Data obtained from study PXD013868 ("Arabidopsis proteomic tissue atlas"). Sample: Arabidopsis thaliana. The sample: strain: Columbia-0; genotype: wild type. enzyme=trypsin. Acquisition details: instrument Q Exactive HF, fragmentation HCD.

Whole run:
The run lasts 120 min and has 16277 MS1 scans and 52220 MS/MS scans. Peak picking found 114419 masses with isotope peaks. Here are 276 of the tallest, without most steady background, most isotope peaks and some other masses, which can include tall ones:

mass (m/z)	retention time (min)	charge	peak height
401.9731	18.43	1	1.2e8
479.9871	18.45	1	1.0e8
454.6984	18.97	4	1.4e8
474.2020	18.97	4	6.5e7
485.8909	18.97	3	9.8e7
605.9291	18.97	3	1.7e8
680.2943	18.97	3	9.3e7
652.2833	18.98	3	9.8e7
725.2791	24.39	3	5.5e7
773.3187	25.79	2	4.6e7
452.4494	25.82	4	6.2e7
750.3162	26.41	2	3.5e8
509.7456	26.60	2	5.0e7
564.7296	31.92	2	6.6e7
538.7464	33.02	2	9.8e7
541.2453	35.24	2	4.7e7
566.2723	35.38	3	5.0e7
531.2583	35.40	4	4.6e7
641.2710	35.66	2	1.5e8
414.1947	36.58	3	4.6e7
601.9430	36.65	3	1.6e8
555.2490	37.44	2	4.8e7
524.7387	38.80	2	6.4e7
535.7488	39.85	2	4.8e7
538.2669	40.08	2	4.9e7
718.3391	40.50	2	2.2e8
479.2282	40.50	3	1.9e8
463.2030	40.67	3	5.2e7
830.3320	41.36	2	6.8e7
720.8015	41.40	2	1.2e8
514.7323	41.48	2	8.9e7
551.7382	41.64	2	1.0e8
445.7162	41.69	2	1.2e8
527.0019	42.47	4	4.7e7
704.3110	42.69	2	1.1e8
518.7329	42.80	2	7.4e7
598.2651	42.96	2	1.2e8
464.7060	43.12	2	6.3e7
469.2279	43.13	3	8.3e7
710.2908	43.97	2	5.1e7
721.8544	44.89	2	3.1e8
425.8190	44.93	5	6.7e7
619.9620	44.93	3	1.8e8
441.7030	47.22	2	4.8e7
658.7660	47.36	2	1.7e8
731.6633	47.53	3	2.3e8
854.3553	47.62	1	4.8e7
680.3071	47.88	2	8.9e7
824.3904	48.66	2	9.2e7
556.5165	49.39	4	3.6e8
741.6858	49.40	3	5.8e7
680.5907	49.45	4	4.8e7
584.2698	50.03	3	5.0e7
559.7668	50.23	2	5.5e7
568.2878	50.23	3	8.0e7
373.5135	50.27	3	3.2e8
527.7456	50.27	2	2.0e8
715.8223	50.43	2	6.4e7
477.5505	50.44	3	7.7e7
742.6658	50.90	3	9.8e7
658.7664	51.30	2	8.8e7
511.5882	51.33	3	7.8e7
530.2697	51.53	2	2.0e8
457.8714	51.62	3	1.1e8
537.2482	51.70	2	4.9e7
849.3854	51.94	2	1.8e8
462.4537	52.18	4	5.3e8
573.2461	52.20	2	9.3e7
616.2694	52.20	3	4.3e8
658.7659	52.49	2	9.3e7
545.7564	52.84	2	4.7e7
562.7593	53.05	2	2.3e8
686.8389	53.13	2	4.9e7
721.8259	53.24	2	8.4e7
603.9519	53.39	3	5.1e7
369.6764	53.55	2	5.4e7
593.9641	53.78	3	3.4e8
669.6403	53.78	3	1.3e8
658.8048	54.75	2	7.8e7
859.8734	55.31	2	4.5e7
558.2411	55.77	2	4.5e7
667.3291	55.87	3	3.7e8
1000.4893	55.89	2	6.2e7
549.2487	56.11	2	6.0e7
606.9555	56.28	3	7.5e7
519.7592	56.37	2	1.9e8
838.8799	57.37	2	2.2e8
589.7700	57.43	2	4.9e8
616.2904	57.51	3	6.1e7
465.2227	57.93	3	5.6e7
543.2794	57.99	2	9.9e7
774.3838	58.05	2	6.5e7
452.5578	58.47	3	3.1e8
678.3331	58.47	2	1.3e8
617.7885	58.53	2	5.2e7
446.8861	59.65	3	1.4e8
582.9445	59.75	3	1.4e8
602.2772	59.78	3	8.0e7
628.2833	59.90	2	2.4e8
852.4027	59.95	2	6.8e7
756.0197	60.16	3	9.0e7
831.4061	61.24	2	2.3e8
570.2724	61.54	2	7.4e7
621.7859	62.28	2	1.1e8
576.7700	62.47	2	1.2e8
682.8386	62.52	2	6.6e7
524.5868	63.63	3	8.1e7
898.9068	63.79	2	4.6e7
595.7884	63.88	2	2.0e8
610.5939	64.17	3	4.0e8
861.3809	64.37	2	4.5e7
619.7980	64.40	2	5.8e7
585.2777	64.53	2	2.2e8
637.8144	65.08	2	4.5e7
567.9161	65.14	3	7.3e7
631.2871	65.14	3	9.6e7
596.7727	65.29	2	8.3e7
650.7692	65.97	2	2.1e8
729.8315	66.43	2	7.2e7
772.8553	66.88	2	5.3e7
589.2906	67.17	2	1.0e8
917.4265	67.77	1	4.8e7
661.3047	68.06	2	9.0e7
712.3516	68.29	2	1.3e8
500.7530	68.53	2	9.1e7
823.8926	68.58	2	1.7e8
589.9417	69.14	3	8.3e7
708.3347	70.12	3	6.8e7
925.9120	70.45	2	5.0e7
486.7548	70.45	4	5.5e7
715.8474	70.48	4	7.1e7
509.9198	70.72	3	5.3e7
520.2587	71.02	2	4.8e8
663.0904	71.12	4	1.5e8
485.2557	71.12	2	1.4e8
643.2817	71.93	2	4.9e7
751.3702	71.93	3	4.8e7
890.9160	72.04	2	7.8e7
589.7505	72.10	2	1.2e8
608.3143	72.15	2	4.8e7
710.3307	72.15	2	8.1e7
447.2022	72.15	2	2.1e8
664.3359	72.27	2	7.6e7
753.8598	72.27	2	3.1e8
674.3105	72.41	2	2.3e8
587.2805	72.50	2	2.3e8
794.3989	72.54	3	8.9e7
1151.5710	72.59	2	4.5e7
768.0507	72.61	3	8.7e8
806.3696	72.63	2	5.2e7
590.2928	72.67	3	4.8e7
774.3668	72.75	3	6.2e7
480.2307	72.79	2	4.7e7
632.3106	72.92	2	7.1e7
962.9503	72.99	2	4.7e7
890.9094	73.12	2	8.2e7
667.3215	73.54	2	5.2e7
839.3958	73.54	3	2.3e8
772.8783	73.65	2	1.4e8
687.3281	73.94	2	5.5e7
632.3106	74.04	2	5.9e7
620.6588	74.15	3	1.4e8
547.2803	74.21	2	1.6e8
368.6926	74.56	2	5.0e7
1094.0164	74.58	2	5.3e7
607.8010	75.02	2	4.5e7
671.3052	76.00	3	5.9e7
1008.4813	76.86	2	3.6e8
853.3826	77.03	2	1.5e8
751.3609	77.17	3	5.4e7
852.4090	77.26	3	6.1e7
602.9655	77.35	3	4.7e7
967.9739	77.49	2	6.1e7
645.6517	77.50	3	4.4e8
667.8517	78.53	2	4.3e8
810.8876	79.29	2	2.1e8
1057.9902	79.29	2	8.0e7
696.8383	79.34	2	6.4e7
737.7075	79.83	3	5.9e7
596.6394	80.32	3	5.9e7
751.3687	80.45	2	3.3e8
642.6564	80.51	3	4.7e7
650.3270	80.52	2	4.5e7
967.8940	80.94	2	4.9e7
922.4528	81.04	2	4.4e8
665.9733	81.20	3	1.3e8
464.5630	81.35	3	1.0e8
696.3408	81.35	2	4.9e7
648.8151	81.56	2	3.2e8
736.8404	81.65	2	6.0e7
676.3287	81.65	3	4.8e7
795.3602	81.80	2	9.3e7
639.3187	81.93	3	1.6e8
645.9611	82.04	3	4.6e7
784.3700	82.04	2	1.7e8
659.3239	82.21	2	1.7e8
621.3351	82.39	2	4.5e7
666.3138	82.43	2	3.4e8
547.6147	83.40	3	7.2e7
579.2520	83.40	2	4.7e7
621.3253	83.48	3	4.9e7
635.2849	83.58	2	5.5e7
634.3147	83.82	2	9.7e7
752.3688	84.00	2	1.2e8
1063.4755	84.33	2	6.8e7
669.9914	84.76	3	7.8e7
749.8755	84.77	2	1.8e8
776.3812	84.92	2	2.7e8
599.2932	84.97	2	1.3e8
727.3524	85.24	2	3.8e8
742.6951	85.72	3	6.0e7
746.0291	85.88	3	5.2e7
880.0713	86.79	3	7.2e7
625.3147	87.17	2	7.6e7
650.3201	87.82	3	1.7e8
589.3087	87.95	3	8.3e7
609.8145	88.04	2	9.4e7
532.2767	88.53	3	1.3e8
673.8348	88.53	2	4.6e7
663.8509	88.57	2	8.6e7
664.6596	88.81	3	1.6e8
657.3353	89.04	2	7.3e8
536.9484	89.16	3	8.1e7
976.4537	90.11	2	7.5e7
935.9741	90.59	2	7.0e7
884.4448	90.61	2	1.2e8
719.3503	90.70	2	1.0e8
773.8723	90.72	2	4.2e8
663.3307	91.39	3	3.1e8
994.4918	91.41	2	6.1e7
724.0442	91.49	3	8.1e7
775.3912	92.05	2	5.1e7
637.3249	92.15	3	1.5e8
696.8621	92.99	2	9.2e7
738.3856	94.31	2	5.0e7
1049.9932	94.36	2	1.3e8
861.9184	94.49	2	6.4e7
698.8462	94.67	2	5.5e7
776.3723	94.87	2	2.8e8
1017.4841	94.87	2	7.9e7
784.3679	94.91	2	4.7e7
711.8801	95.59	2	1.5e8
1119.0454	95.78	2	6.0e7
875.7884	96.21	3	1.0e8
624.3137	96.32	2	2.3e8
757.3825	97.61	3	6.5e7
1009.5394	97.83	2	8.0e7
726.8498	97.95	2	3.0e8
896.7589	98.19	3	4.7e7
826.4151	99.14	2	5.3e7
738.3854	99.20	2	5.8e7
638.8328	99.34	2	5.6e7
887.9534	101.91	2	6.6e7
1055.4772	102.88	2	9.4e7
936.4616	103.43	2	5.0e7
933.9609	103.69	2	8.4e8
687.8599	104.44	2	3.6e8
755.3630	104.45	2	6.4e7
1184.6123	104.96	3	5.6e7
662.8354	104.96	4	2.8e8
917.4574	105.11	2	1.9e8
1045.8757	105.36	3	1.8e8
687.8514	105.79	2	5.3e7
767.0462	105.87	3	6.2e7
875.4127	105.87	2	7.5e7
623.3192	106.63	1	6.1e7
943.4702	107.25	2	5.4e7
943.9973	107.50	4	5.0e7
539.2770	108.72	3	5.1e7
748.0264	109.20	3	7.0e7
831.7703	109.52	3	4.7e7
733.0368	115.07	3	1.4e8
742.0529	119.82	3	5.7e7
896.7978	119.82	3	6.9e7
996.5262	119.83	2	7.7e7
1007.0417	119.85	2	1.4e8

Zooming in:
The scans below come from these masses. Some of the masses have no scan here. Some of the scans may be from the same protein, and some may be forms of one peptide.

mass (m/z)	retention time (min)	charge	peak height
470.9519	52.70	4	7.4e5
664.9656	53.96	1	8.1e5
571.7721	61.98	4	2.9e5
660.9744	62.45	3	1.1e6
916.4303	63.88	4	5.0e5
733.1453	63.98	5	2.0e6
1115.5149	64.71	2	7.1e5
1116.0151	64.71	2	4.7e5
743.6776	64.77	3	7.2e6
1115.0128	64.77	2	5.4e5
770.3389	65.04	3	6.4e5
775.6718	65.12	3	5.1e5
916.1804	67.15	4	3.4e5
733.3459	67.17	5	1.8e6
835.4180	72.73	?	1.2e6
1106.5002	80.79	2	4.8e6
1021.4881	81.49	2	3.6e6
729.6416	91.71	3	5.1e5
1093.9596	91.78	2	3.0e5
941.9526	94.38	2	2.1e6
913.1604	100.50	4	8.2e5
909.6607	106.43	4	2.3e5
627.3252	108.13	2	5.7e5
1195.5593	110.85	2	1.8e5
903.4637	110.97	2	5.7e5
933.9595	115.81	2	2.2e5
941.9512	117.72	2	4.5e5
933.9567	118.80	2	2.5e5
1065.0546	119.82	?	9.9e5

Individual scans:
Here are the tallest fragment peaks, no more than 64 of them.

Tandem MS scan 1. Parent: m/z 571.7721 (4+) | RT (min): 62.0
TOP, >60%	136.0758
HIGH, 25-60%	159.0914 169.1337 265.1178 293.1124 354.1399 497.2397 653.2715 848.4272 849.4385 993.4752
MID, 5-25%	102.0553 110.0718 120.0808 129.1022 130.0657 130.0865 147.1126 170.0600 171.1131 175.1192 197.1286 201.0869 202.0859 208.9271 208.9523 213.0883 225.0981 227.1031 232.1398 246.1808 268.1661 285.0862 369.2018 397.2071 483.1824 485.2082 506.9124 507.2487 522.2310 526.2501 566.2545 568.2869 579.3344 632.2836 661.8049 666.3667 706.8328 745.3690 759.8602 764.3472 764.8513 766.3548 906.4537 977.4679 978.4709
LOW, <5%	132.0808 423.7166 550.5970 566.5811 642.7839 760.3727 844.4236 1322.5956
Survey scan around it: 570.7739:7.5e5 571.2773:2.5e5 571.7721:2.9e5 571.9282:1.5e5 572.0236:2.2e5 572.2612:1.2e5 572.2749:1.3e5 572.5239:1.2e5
Assignments: imm. E 102.0553 | imm. H 110.0718 | y1 175.1192 | b2 225.0981 | y2 232.1398 | int. PVA 268.1661 | b3 354.1399 | y3 369.2018 | int. PVAE 397.2071 | y9(2+) 497.2397 | y14(3+) 506.9124 | y14(3+) iso1 507.2487 | b5 522.2310 | int. PVAEE 526.2501 | y5 579.3344 | b6 653.2715 | y12(2+) 661.8049 | y6 666.3667 | y14(2+) 759.8602 | b7 766.3548 | y9 993.4752 | y12 1322.5956
First choice: SHEPAMIPVAEEPDDSPIHGR 99%
From: TOM1-like protein 1 (TOL1, Q9LFL3)

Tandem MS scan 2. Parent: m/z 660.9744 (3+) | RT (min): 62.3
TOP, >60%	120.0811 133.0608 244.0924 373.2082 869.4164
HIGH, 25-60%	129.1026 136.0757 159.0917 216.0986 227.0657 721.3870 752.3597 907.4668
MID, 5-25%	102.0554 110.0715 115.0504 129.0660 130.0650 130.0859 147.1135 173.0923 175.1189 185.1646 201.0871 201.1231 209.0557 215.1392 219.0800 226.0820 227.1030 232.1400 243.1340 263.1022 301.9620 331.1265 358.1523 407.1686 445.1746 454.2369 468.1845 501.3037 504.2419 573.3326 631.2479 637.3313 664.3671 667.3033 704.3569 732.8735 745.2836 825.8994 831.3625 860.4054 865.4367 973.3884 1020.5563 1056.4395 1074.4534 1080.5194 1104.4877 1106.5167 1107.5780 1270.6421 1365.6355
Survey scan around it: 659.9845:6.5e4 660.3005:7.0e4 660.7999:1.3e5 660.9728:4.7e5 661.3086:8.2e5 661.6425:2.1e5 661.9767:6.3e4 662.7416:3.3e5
Assignments: imm. E 102.0554 | imm. H 110.0715 | y1-H2O 129.1026 | y1-NH3 130.0859 | imm. Y 136.0757 | y1 147.1135 | imm. W 159.0917 | int. SI 201.1231 | a2 216.0986 | b2-H2O 226.0820 | b2-NH3 227.0657 | int. PE 227.1030 | b2 244.0924 | b3 331.1265 | int. GHY 358.1523 | y3 373.2082 | int. WGY 407.1686 | y7(2+) 454.2369 | y4 501.3037 | y5 664.3671 | y11(2+) 704.3569 | y6 721.3870 | y12(2+) 732.8735 | y14(2+) 825.8994 | y15-H2O(2+) 860.4054 | y15(2+) 869.4164 | y7 907.4668 | y8 1020.5563 | b10-H2O 1056.4395 | b10 1074.4534 | y9 1107.5780 | y10 1270.6421
First choice: DQSGEGHYSIWGYKPEK 99%
From: Diphthine--ammonia ligase (At3g04480, F4J3Q1)

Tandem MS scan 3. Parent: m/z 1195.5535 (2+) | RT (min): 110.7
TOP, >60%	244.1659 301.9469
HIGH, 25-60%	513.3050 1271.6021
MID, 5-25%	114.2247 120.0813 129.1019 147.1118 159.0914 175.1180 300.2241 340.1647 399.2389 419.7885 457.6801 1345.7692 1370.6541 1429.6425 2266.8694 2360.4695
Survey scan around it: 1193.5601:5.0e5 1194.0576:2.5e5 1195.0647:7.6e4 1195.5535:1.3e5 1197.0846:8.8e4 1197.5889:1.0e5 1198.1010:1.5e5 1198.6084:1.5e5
Assignments: none made
First choice: no reliable match

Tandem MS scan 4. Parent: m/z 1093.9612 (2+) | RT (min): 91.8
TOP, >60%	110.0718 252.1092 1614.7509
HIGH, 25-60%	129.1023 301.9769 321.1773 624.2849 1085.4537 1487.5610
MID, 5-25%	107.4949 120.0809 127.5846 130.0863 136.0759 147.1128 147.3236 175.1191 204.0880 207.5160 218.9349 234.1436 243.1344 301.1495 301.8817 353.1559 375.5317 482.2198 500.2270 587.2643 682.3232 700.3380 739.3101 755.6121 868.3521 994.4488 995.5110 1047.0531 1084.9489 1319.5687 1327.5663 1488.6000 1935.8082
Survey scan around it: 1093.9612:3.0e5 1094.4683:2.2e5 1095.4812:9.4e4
Assignments: imm. H 110.0718 | imm. F 120.0809 | y1-H2O 129.1023 | y1-NH3 130.0863 | y1 147.1128 | y2 234.1436 | int. LE 243.1344 | b2 252.1092 | y3 321.1773 | b3 353.1559 | b4-H2O 482.2198 | b4 500.2270 | b5 587.2643 | y6 624.2849 | b6-H2O 682.3232 | b6 700.3380 | y7 739.3101 | y8 868.3521 | precursor-H2O(2+) 1084.9489 | precursor-NH3(2+) 1085.4537 | b10 1319.5687 | y12 1487.5610 | y16 1935.8082
First choice: HNTFSIC(+57.02)C(+57.02)WLEDSSESSK 99%
From: Diphthine--ammonia ligase (At3g04480, F4J3Q1)

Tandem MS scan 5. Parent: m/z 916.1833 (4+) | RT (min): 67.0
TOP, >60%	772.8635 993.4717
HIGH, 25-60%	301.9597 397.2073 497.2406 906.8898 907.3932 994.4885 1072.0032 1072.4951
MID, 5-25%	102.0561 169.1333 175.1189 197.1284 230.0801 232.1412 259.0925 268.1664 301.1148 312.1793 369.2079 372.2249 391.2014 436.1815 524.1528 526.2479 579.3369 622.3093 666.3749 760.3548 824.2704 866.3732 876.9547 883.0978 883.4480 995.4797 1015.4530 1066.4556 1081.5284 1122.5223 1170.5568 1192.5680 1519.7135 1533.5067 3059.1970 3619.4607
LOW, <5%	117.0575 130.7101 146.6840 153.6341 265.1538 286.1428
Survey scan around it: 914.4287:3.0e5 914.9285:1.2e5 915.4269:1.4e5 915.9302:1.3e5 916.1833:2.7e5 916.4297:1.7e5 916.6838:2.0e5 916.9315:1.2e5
Assignments: imm. E 102.0561 | y1 175.1189 | y2 232.1412 | int. PVA 268.1664 | y7(2+) 391.2014 | int. PVAE 397.2073 | y9(2+) 497.2406 | int. PVAEE 526.2479 | y5 579.3369 | y6 666.3749 | y9 993.4717 | b18(2+) 1015.4530 | b9 1066.4556 | b19(2+) 1072.0032 | y10 1122.5223
First choice: YEEM(+15.99)NKPSAPLTSHEPAMIPVAEEPDDSPIHGR selected as M+1 80%; or YEEMNKPSAPLTSHEPAM(+15.99)IPVAEEPDDSPIHGR selected as M+1 5%
The doubt is over which residue is modified.
From: TOM1-like protein 1 (TOL1, Q9LFL3)

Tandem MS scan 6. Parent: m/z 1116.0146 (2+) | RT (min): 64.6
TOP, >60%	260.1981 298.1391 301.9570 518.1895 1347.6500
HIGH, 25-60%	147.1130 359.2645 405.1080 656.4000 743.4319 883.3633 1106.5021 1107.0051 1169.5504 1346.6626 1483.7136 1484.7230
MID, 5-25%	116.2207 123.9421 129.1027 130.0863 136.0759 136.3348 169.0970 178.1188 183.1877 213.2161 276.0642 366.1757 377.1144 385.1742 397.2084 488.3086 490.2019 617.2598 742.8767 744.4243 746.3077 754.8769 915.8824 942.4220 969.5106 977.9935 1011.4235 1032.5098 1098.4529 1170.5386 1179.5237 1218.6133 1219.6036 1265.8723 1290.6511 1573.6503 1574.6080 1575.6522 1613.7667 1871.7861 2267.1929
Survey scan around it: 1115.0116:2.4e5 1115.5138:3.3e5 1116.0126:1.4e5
Assignments: y1-H2O 129.1027 | y1-NH3 130.0863 | y1 147.1130 | int. PA 169.0970 | y2 260.1981 | b2 276.0642 | int. PAE 298.1391 | y3 359.2645 | int. VEH 366.1757 | a3 377.1144 | int. ESPA 385.1742 | int. PAEV 397.2084 | b3 405.1080 | y4 488.3086 | b4 518.1895 | b5 617.2598 | y6 656.4000 | y7 743.4319 | b6 746.3077 | b7 883.3633 | b9 1011.4235 | y9 1032.5098 | b10 1098.4529 | precursor-NH3(2+) 1106.5021 | precursor-NH3(2+) iso1 1107.0051 | b11-H2O 1179.5237 | y11 1218.6133 | y13 1346.6626 | y14 1483.7136 | y14 iso1 1484.7230
First choice: C(+57.02)DELVEHGASVC(+57.02)ESPAEVIK selected as M+2 99%
From: Glyoxylate/succinic semialdehyde reductase 1 (GLYR1, Q9LSV0)

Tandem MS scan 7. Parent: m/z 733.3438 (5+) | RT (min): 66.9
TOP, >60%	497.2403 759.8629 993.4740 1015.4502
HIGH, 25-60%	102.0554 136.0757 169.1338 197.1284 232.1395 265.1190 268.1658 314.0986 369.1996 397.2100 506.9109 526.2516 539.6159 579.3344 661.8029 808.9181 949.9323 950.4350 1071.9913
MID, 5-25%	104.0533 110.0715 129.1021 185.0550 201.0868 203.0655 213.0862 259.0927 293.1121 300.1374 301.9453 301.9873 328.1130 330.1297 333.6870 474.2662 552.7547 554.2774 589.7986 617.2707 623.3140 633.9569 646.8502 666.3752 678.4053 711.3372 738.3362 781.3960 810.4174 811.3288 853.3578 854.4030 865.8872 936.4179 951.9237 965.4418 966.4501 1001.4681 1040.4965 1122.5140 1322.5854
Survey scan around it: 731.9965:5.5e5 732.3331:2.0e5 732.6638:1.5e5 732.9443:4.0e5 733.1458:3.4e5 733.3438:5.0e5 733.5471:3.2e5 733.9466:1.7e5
Assignments: imm. E 102.0554 | imm. M 104.0533 | imm. H 110.0715 | imm. Y 136.0757 | int. PV-CO 169.1338 | int. DS-H2O 185.0550 | int. PV 197.1284 | int. AE 201.0868 | int. DS 203.0655 | int. PD 213.0862 | y2 232.1395 | int. EE 259.0927 | a2 265.1190 | int. PVA 268.1658 | b2 293.1121 | int. PAM 300.1374 | int. PDD 328.1130 | int. AEE 330.1297 | y6(2+) 333.6870 | y3 369.1996 | int. PVAE 397.2100 | y9(2+) 497.2403 | y14(3+) 506.9109 | int. PVAEE 526.2516 | y10-H2O(2+) 552.7547 | y5 579.3344 | y11-H2O(2+) 617.2707 | y12(2+) 661.8029 | y6 666.3752 | y13(2+) 711.3372 | y14(2+) 759.8629 | y7 781.3960 | b6 811.3288 | b15(2+) 865.8872 | b17(2+) 949.9323 | b17(2+) iso1 950.4350 | y9 993.4740 | b18(2+) 1015.4502 | b19(2+) 1071.9913 | y10 1122.5140 | y12 1322.5854
First choice: YEEM(+15.99)NKPSAPLTSHEPAMIPVAEEPDDSPIHGR selected as M+2 90%
From: TOM1-like protein 1 (TOL1, Q9LFL3)

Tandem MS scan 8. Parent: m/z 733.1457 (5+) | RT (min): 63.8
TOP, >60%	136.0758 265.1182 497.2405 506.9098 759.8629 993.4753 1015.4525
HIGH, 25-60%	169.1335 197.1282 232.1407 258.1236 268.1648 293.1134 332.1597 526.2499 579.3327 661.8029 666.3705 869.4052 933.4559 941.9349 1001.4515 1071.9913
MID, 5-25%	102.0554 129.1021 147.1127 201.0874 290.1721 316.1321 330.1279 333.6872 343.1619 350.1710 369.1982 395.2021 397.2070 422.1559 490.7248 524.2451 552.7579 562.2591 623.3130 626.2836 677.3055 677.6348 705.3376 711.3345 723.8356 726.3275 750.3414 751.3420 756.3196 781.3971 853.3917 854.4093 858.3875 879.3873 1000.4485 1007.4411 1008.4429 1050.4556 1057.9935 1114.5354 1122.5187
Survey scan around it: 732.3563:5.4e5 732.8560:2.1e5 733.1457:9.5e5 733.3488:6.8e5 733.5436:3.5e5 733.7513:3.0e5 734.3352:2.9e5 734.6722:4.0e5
Assignments: imm. E 102.0554 | imm. Y 136.0758 | int. PV-CO 169.1335 | int. PV 197.1282 | int. AE 201.0874 | y2 232.1407 | a2 265.1182 | int. PVA 268.1648 | y5(2+) 290.1721 | b2 293.1134 | int. PAM(+15.99) 316.1321 | int. AEE 330.1279 | y6(2+) 333.6872 | y3 369.1982 | int. PVAE 397.2070 | b3 422.1559 | y9(2+) 497.2405 | y14(3+) 506.9098 | int. PVAEE 526.2499 | y10-H2O(2+) 552.7579 | y5 579.3327 | y11(2+) 626.2836 | y12(2+) 661.8029 | y6 666.3705 | b18(3+) 677.3055 | b18(3+) iso1 677.6348 | y13(2+) 711.3345 | y14(2+) 759.8629 | y7 781.3971 | y8-NH3 879.3873 | b17(2+) 941.9349 | y9 993.4753 | b18(2+) 1015.4525 | b9 1050.4556 | b19(2+) 1071.9913 | y10 1122.5187
First choice: YEEMNKPSAPLTSHEPAM(+15.99)IPVAEEPDDSPIHGR selected as M+1 98%
From: TOM1-like protein 1 (TOL1, Q9LFL3)

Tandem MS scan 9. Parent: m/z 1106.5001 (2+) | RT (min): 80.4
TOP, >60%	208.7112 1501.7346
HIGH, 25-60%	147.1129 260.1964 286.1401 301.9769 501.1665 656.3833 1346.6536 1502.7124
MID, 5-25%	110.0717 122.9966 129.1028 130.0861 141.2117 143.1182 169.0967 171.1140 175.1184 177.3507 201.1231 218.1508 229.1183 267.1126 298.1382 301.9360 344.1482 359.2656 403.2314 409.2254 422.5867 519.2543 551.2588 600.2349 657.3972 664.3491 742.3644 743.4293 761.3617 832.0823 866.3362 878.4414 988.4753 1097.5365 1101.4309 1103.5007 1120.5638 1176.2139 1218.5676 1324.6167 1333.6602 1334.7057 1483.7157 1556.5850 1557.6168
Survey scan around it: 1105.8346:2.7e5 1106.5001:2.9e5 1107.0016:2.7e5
Assignments: imm. H 110.0717 | y1-H2O 129.1028 | y1-NH3 130.0861 | y1 147.1129 | y2 260.1964 | int. PAE 298.1382 | y3 359.2656 | b4 501.1665 | b5 600.2349 | y14(2+) 742.3644 | y7 743.4293 | b7 866.3362 | y13 1346.6536 | y14 1483.7157 | b14 1556.5850
First choice: C(+39.99)DELVEHGASVC(+57.02)ESPAEVIK 35%
From: Glyoxylate/succinic semialdehyde reductase 1 (GLYR1, Q9LSV0), if the peptide is right

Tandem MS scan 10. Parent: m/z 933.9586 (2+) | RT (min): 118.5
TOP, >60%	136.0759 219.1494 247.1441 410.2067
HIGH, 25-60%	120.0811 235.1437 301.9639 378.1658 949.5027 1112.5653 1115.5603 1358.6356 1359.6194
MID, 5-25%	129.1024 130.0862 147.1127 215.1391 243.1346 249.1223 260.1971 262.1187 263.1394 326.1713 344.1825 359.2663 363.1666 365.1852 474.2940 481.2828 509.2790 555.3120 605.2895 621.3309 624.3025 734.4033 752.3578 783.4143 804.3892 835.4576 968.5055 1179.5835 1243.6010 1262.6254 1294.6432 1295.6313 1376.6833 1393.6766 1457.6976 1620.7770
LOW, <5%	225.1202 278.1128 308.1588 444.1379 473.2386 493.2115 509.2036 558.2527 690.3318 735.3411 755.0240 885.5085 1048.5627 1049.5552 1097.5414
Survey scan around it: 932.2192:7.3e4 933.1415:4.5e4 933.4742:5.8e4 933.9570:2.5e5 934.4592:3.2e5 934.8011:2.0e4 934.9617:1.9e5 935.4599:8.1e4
Assignments: imm. F 120.0811 | y1-H2O 129.1024 | y1-NH3 130.0862 | imm. Y 136.0759 | y1 147.1127 | int. TL 215.1391 | a2 219.1494 | int. VY-CO 235.1437 | b2 247.1441 | y2 260.1971 | int. VY 263.1394 | int. YN 278.1128 | y3 359.2663 | int. YVD 378.1658 | b3 410.2067 | y4 474.2940 | a4 481.2828 | int. YVDM 509.2036 | b4 509.2790 | y5 621.3309 | b5 624.3025 | y6 734.4033 | y7 835.4576 | y8-CH4SO 885.5085 | y8 949.5027 | y9-CH4SO 1048.5627 | y9 1112.5653 | y10 1243.6010 | y11-CH4SO 1294.6432 | y11 1358.6356 | y12 1457.6976 | y13 1620.7770
First choice: FVYVDMYNTLM(+15.99)DVIK 99%
From: GDSL esterase/lipase EXL4 (EXL4, Q0WUV7)

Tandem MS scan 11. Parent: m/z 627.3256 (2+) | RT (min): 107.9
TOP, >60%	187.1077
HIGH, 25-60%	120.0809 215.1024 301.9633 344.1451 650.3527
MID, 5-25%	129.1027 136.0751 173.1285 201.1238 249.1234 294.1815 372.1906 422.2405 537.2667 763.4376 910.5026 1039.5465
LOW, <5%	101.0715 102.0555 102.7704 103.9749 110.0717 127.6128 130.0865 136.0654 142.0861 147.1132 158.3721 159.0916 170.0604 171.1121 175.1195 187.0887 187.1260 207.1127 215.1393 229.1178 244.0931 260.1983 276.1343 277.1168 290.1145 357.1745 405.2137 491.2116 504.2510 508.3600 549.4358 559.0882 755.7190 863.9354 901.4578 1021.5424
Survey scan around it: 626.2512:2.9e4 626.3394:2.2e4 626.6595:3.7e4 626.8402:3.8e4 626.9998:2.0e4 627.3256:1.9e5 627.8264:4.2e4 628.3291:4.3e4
Assignments: imm. Q 101.0715 | imm. E 102.0555 | imm. F 120.0809 | y1-H2O 129.1027 | y1-NH3 130.0865 | y1 147.1132 | a2 187.1077 | int. VE-CO 201.1238 | b2 215.1024 | int. VE 229.1178 | int. DQ 244.0931 | int. EF-CO 249.1234 | int. QF 276.1343 | int. EF 277.1168 | y2 294.1815 | b3 344.1451 | int. LDQ 357.1745 | y3-NH3 405.2137 | y3 422.2405 | b4 491.2116 | y4 537.2667 | y5 650.3527 | y6 763.4376 | y7 910.5026 | y8-H2O 1021.5424 | y8 1039.5465
First choice: DVEFLLDQFK 99%
From: Triacylglycerol lipase 2 (LIP2, Q67ZU1)

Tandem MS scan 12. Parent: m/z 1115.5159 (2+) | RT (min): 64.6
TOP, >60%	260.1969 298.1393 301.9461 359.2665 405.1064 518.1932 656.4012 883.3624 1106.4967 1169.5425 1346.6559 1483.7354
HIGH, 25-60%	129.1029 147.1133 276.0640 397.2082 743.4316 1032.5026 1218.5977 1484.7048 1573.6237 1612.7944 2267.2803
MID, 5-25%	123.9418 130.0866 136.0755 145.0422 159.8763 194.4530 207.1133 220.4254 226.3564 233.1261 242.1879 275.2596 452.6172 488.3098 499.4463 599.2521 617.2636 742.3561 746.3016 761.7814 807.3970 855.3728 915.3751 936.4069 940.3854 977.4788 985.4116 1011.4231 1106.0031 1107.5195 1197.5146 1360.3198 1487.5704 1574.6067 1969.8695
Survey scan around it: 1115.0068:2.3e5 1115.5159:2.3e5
Assignments: y1-H2O 129.1029 | y1-NH3 130.0866 | y1 147.1133 | y2-H2O 242.1879 | y2 260.1969 | b2 276.0640 | int. PAE 298.1393 | y3 359.2665 | int. PAEV 397.2082 | b3 405.1064 | y4 488.3098 | b4 518.1932 | b11(2+) 599.2521 | b5 617.2636 | y6 656.4012 | y14(2+) 742.3561 | y7 743.4316 | b6 746.3016 | b7 883.3624 | b8 940.3854 | y18(2+) 977.4788 | b18(2+) 985.4116 | b9 1011.4231 | y9 1032.5026 | precursor-H2O(2+) 1106.0031 | precursor-NH3(2+) 1106.4967 | b11 1197.5146 | y11 1218.5977 | y13 1346.6559 | y14 1483.7354 | b14 1573.6237 | y15 1612.7944
First choice: C(+57.02)DELVEHGASVC(+57.02)ESPAEVIK selected as M+1 99%
From: Glyoxylate/succinic semialdehyde reductase 1 (GLYR1, Q9LSV0)

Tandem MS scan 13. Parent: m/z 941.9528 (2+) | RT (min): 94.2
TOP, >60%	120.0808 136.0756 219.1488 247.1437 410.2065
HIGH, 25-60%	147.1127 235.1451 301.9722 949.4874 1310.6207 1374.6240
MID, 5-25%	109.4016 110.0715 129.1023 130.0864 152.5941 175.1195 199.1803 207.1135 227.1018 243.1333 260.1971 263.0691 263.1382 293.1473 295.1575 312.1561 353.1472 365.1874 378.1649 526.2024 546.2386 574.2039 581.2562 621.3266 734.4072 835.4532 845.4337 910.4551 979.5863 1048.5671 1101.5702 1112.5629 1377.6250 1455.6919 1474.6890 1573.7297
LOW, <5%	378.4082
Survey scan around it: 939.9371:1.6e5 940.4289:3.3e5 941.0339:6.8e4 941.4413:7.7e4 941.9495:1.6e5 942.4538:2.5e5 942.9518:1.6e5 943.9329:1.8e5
Against scan 10, this peptide measures about 15.99 Da heavier. Recurring here: that scan's b2, b3, y1, y2, y5, y6, y7 and y9. Shifted by that mass: that scan's y11 to 1374.6240.
Assignments: imm. F 120.0808 | y1-H2O 129.1023 | y1-NH3 130.0864 | imm. Y 136.0756 | y1 147.1127 | a2 219.1488 | int. VY-CO 235.1451 | b2 247.1437 | y2 260.1971 | int. DM(+15.99) 263.0691 | int. VY 263.1382 | int. YVD 378.1649 | b3 410.2065 | y5 621.3266 | y6 734.4072 | y7 835.4532 | y9-CH4SO 1048.5671 | y9 1112.5629 | y11-CH4SO 1310.6207 | y11 1374.6240 | y12-H2O 1455.6919
First choice: FVYVDM(+15.99)YNTLM(+15.99)DVIK 99%
From: GDSL esterase/lipase EXL4 (EXL4, Q0WUV7)

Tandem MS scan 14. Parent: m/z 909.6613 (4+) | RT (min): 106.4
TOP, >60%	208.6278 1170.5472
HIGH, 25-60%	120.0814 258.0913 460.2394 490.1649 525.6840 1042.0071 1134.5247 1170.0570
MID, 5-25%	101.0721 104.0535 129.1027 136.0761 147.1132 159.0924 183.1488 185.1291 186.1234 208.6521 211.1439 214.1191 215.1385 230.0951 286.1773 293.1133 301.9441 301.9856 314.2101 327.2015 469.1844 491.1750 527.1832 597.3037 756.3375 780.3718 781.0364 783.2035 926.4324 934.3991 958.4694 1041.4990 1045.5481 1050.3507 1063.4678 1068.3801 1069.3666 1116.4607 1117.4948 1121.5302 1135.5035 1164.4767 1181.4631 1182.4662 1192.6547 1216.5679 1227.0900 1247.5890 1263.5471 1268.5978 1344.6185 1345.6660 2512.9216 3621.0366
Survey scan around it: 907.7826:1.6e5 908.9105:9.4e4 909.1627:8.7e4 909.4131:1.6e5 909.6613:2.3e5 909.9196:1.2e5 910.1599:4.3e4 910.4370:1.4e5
Assignments: imm. M 104.0535 | imm. F 120.0814 | y1-H2O 129.1027 | imm. Y 136.0761 | y1 147.1132 | int. ITA 286.1773 | y4 460.2394 | y5 597.3037 | b6 783.2035 | y8 958.4694 | y17(2+) 1042.0071 | b9-H2O 1050.3507 | b9 1068.3801 | y9 1121.5302 | y19(2+) 1170.5472 | b10 1181.4631 | b10 iso1 1182.4662 | y20(2+) 1227.0900 | y10 1268.5978
First choice: NGC(+57.02)C(+57.02)C(+57.02)MITAIIPC(+57.02)PN(+0.98)PDKYVFYDFVHPSEK selected as M+2 55%; or NGC(+57.02)C(+57.02)C(+57.02)MITAIIPC(+57.02)PNPDKYVFYDFVHPSEK selected as M+3 35%
A deamidated peptide is hard to tell from a heavier isotope of the unmodified one.
From: GDSL esterase/lipase EXL4 (EXL4, Q0WUV7)

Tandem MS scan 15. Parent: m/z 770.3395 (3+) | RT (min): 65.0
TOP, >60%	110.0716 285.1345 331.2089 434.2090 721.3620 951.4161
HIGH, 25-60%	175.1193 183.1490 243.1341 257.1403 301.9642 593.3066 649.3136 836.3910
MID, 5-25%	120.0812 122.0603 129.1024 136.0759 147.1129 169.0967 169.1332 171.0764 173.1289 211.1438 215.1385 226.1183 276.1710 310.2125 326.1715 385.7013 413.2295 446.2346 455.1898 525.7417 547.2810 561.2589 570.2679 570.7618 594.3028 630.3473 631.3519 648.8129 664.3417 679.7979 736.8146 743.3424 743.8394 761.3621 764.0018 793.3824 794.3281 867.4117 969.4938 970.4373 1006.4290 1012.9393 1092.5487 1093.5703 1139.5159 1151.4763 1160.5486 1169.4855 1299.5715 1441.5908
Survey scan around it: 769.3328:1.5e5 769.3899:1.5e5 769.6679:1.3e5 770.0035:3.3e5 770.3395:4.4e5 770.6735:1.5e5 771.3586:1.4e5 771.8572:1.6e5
Assignments: none made
First choice: unassigned

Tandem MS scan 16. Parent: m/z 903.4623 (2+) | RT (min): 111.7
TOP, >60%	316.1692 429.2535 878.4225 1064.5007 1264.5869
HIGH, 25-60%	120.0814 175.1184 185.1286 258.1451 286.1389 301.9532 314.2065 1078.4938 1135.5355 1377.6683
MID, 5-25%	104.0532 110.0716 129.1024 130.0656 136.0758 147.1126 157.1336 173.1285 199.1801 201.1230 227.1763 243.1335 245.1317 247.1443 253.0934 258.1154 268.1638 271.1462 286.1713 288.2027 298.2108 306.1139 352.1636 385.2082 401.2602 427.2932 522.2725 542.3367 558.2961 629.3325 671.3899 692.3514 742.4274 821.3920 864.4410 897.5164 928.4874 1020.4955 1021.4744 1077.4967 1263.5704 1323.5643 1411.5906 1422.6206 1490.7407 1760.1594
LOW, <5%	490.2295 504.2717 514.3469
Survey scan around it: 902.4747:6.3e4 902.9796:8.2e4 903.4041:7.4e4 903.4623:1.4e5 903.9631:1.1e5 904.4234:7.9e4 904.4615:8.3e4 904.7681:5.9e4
Assignments: imm. M 104.0532 | a2 157.1336 | y1 175.1184 | b2 185.1286 | int. LI-CO 199.1801 | int. LI 227.1763 | int. IE 243.1335 | int. LM 245.1317 | y2 288.2027 | b3 316.1692 | a4 401.2602 | b4 429.2535 | y4 504.2717 | b5 542.3367 | b6 671.3899 | y6 692.3514 | b7 742.4274 | y7 821.3920 | y8 878.4225 | b8 928.4874 | y9 1064.5007 | y10 1135.5355 | y11 1264.5869 | y12 1377.6683 | y13 1490.7407
First choice: ALMLIEAWGESTSELR 99%
From: TOM1-like protein 1 (TOL1, Q9LFL3)

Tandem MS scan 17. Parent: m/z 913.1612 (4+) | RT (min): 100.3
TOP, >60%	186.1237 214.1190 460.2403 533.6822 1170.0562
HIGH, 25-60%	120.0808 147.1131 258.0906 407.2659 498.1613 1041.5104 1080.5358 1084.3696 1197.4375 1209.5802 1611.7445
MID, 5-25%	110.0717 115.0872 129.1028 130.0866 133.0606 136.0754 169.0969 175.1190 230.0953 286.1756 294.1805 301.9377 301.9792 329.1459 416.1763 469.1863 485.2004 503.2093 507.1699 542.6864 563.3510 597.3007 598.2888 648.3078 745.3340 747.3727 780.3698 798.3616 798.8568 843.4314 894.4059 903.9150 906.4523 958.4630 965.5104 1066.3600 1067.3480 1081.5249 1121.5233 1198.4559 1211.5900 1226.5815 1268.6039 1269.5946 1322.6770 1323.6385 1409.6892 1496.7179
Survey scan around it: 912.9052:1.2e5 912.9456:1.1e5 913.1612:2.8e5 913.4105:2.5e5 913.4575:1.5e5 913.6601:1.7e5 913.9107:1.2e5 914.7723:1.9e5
Assignments: imm. H 110.0717 | imm. F 120.0808 | y1-H2O 129.1028 | y1-NH3 130.0866 | imm. Y 136.0754 | y1 147.1131 | int. ITA 286.1756 | y4 460.2403 | int. PC(+57.02)PN 469.1863 | y5 597.3007 | y19(3+) 780.3698 | y7 843.4314 | y8 958.4630 | y17(2+) 1041.5104 | b9-H2O 1066.3600 | b9-NH3 1067.3480 | b9 1084.3696 | y9 1121.5233 | y19(2+) 1170.0562 | b10 1197.4375 | y20(2+) 1226.5815 | y10 1268.6039
First choice: NGC(+57.02)C(+57.02)C(+57.02)M(+15.99)ITAIIPC(+57.02)PNPDKYVFYDFVHPSEK selected as M+1 90%
From: GDSL esterase/lipase EXL4 (EXL4, Q0WUV7)

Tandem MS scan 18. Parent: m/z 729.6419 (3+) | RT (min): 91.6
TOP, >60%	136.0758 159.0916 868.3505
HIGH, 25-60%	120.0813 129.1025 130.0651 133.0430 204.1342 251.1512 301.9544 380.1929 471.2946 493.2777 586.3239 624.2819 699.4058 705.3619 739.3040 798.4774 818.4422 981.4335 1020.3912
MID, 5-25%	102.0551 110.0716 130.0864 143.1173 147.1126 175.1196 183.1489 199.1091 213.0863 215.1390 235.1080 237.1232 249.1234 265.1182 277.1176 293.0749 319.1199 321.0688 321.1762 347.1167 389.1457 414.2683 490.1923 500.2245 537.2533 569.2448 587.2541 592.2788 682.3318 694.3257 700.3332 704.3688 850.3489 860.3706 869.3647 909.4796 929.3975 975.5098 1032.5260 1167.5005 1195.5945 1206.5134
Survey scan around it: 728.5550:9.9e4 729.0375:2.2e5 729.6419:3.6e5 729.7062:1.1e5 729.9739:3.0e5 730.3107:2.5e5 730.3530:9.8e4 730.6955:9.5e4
The same neutral mass as scan 4, at another charge and at about the same time. Recurring here: that scan's b4, b5, b6, y1, y3, y6, y7 and y8.
Assignments: imm. E 102.0551 | imm. H 110.0716 | imm. F 120.0813 | y1-H2O 129.1025 | y1-NH3 130.0864 | imm. C(cam) 133.0430 | y1 147.1126 | imm. W 159.0916 | y3 321.1762 | b4 500.2245 | y5 537.2533 | b5-H2O 569.2448 | b5 587.2541 | y6 624.2819 | b6-H2O 682.3318 | b6 700.3332 | y7 739.3040 | y8-H2O 850.3489 | b7 860.3706 | y8 868.3505 | y9 981.4335 | b8 1020.3912 | y10 1167.5005
First choice: HNTFSIC(+57.02)C(+57.02)WLEDSSESSK 99%
From: Diphthine--ammonia ligase (At3g04480, F4J3Q1)

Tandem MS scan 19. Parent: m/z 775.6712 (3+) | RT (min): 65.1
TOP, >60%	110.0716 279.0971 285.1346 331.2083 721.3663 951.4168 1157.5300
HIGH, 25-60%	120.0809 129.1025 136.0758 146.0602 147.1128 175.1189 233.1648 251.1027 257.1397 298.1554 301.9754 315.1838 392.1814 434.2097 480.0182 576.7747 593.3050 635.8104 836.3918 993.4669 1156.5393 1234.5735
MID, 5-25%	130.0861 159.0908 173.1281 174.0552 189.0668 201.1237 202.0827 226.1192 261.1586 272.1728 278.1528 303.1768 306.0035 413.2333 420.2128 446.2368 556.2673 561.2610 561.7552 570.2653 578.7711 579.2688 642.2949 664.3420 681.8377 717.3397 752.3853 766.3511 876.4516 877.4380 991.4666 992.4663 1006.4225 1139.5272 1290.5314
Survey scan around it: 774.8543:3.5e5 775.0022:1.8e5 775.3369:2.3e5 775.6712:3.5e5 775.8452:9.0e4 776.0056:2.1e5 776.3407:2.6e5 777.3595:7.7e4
Assignments: none made
First choice: no reliable match

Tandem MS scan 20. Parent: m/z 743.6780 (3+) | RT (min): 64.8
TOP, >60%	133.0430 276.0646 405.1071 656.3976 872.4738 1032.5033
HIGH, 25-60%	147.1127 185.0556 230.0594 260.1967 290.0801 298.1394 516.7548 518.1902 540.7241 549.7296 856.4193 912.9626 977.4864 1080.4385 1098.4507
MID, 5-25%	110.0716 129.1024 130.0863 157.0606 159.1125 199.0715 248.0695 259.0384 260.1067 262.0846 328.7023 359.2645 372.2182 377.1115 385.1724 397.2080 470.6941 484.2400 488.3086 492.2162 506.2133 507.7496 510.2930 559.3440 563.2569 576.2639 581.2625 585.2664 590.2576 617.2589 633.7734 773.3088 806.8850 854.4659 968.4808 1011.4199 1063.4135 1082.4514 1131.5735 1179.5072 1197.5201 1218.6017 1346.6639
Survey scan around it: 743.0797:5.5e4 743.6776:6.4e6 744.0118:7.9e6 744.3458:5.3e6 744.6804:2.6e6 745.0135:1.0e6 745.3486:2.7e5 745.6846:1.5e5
Assignments: imm. H 110.0716 | y1-H2O 129.1024 | y1-NH3 130.0863 | a1 133.0430 | y1 147.1127 | a2 248.0695 | int. VC(+57.02) 260.1067 | y2 260.1967 | int. C(+57.02)E-CO 262.0846 | b2 276.0646 | int. C(+57.02)E 290.0801 | int. PAE 298.1394 | y6(2+) 328.7023 | y3 359.2645 | y7(2+) 372.2182 | a3 377.1115 | int. ESPA 385.1724 | int. PAEV 397.2080 | b3 405.1071 | b8(2+) 470.6941 | y4 488.3086 | b9(2+) 506.2133 | y9-H2O(2+) 507.7496 | int. PAEVI 510.2930 | y9(2+) 516.7548 | b4 518.1902 | b10-H2O(2+) 540.7241 | b10(2+) 549.7296 | y5 559.3440 | b11-H2O(2+) 590.2576 | b5 617.2589 | y6 656.3976 | y15(2+) 806.8850 | y8-H2O 854.4659 | y16(2+) 856.4193 | y8 872.4738 | y17(2+) 912.9626 | y18-H2O(2+) 968.4808 | y18(2+) 977.4864 | b9 1011.4199 | y9 1032.5033 | b10-H2O 1080.4385 | b10 1098.4507 | y10 1131.5735 | b11-H2O 1179.5072 | b11 1197.5201 | y11 1218.6017 | y13 1346.6639
First choice: C(+57.02)DELVEHGASVC(+57.02)ESPAEVIK 99%
From: Glyoxylate/succinic semialdehyde reductase 1 (GLYR1, Q9LSV0)

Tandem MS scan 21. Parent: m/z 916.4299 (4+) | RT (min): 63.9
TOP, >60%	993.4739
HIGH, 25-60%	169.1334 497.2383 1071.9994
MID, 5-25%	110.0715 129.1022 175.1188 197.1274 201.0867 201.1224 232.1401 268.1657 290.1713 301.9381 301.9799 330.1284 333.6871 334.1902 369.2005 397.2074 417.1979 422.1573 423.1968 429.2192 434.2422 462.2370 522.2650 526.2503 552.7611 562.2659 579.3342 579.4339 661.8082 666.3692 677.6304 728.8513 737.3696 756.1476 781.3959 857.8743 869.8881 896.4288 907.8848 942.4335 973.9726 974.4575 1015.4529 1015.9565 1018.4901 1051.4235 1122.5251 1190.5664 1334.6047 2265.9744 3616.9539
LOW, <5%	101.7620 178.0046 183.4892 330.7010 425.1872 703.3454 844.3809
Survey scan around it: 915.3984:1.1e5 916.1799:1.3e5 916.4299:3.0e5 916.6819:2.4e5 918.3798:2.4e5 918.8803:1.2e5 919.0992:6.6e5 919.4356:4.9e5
Assignments: imm. H 110.0715 | int. PV-CO 169.1334 | y1 175.1188 | int. PV 197.1274 | int. AE 201.0867 | y2 232.1401 | int. PVA 268.1657 | y5(2+) 290.1713 | int. AEE 330.1284 | y6(2+) 333.6871 | y6(2+) iso1 334.1902 | y3 369.2005 | int. PVAE 397.2074 | b3 422.1573 | int. PAM(+15.99)I 429.2192 | y9(2+) 497.2383 | int. PVAEE 526.2503 | y10-H2O(2+) 552.7611 | y5 579.3342 | y12(2+) 661.8082 | y6 666.3692 | y7 781.3959 | b15(2+) 857.8743 | y8 896.4288 | y18(2+) 973.9726 | y9 993.4739 | b18(2+) 1015.4529 | b18(2+) iso1 1015.9565 | b19(2+) 1071.9994 | y10 1122.5251 | b24(2+) 1334.6047
First choice: YEEMNKPSAPLTSHEPAM(+15.99)IPVAEEPDDSPIHGR selected as M+2 80%; or YEEMN(+0.98)KPSAPLTSHEPAM(+15.99)IPVAEEPDDSPIHGR selected as M+1 5%
A deamidated peptide is hard to tell from a heavier isotope of the unmodified one.
From: TOM1-like protein 1 (TOL1, Q9LFL3)

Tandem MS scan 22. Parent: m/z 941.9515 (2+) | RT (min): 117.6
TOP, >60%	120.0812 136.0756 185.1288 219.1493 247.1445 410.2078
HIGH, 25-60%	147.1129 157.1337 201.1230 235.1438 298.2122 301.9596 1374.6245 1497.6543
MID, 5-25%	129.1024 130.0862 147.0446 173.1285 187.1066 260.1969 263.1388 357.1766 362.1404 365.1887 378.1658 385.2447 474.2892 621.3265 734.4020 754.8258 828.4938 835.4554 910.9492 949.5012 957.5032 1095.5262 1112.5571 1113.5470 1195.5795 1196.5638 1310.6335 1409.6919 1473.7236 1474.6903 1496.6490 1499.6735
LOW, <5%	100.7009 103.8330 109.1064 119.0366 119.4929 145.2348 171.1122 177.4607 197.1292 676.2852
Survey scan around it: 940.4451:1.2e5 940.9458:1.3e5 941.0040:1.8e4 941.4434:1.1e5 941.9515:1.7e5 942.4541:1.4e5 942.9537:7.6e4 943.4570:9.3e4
The same precursor as scan 13, but 23 min later. Recurring here: scan 13's b3, y1, y2, y5, y6, y7, y9 and y11.
Assignments: imm. F 120.0812 | y1-H2O 129.1024 | y1-NH3 130.0862 | imm. Y 136.0756 | y1 147.1129 | a2 219.1493 | int. VY-CO 235.1438 | b2 247.1445 | y2 260.1969 | int. VY 263.1388 | int. VDM(+15.99) 362.1404 | int. YVD 378.1658 | b3 410.2078 | y4 474.2892 | y5 621.3265 | y6 734.4020 | y7 835.4554 | y8 949.5012 | y9-NH3 1095.5262 | y9 1112.5571 | y11-CH4SO 1310.6335 | y11 1374.6245 | y12-CH4SO 1409.6919
First choice: FVYVDM(+15.99)YNTLM(+15.99)DVIK 99%
From: GDSL esterase/lipase EXL4 (EXL4, Q0WUV7)

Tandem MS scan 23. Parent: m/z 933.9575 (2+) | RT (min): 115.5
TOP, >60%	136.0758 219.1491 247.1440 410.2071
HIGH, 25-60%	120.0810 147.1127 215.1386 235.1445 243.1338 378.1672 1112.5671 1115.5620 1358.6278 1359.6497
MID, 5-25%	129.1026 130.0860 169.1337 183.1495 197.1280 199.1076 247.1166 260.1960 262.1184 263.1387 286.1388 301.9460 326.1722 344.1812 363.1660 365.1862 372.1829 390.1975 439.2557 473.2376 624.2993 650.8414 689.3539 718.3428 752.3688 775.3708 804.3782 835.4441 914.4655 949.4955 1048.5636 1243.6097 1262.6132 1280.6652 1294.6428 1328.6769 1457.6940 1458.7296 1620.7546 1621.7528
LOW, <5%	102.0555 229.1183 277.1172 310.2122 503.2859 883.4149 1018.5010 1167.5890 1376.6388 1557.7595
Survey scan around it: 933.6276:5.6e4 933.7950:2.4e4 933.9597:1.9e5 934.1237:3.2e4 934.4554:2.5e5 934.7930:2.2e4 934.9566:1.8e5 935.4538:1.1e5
The same precursor as scan 10, but 3 min earlier. Shared peaks include that scan's y2, y7, y8, y9, y10, y11, y12 and y13.
Assignments: imm. F 120.0810 | y1-H2O 129.1026 | y1-NH3 130.0860 | imm. Y 136.0758 | y1 147.1127 | int. TL-H2O 197.1280 | int. TL 215.1386 | a2 219.1491 | int. VY-CO 235.1445 | b2 247.1440 | y2 260.1960 | int. VY 263.1387 | int. YVD 378.1672 | b3 410.2071 | b5 624.2993 | y7 835.4441 | y8 949.4955 | y9-CH4SO 1048.5636 | y9 1112.5671 | y10 1243.6097 | y11 1358.6278 | y12 1457.6940 | y13 1620.7546
First choice: FVYVDMYNTLM(+15.99)DVIK 99%
From: GDSL esterase/lipase EXL4 (EXL4, Q0WUV7)

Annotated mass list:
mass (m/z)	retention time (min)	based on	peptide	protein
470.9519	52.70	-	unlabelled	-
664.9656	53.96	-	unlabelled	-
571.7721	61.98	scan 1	SHEPAMIPVAEEPDDSPIHGR	TOL1
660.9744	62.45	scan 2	DQSGEGHYSIWGYKPEK	Diphthine--ammonia ligase (F4J3Q1)
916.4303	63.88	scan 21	YEEMNKPSAPLTSHEPAM(+15.99)IPVAEEPDDSPIHGR selected as M+2 (uncertain)	TOL1
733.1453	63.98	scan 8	YEEMNKPSAPLTSHEPAM(+15.99)IPVAEEPDDSPIHGR selected as M+1	TOL1
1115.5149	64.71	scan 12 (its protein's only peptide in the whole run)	C(+57.02)DELVEHGASVC(+57.02)ESPAEVIK selected as M+1	GLYR1 (rests on one peptide)
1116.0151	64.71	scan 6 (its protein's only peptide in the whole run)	C(+57.02)DELVEHGASVC(+57.02)ESPAEVIK selected as M+2	GLYR1 (rests on one peptide)
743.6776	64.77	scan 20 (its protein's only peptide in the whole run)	C(+57.02)DELVEHGASVC(+57.02)ESPAEVIK	GLYR1 (rests on one peptide)
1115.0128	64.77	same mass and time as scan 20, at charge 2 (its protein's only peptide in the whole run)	C(+57.02)DELVEHGASVC(+57.02)ESPAEVIK	GLYR1 (rests on one peptide)
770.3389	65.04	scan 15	unlabelled	-
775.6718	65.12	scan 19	unlabelled	-
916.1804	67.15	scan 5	YEEM(+15.99)NKPSAPLTSHEPAMIPVAEEPDDSPIHGR selected as M+1 (site uncertain)	TOL1
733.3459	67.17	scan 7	YEEM(+15.99)NKPSAPLTSHEPAMIPVAEEPDDSPIHGR selected as M+2	TOL1
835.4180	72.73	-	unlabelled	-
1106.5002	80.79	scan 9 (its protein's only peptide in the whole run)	C(+39.99)DELVEHGASVC(+57.02)ESPAEVIK (only a guess)	GLYR1, if the peptide is right (rests on one peptide)
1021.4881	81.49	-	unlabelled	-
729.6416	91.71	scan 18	HNTFSIC(+57.02)C(+57.02)WLEDSSESSK	Diphthine--ammonia ligase (F4J3Q1)
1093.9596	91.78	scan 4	HNTFSIC(+57.02)C(+57.02)WLEDSSESSK	Diphthine--ammonia ligase (F4J3Q1)
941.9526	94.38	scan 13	FVYVDM(+15.99)YNTLM(+15.99)DVIK	EXL4
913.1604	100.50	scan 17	NGC(+57.02)C(+57.02)C(+57.02)M(+15.99)ITAIIPC(+57.02)PNPDKYVFYDFVHPSEK selected as M+1	EXL4
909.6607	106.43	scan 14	NGC(+57.02)C(+57.02)C(+57.02)MITAIIPC(+57.02)PN(+0.98)PDKYVFYDFVHPSEK selected as M+2 (uncertain)	EXL4
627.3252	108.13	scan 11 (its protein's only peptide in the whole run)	DVEFLLDQFK	LIP2 (rests on one peptide)
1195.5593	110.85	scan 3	unlabelled	-
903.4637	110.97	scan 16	ALMLIEAWGESTSELR	TOL1
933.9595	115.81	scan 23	FVYVDMYNTLM(+15.99)DVIK	EXL4
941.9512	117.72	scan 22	FVYVDM(+15.99)YNTLM(+15.99)DVIK	EXL4
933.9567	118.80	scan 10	FVYVDMYNTLM(+15.99)DVIK	EXL4
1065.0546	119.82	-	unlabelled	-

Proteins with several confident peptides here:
- Scans 1, 5, 7, 8, 16 and 21: 3 peptides of TOM1-like protein 1 (TOL1, Q9LFL3). These scans cover residues 148-163 and 310-342 of its 407 residues.
- Scans 2, 4 and 18: 2 peptides of Diphthine--ammonia ligase (At3g04480, F4J3Q1). These scans cover residues 305-322 and 566-582 of its 718 residues.
- Scans 10, 13, 14, 17, 22 and 23: 2 peptides of GDSL esterase/lipase EXL4 (EXL4, Q0WUV7). These scans cover residues 270-284 and 296-325 of its 343 residues.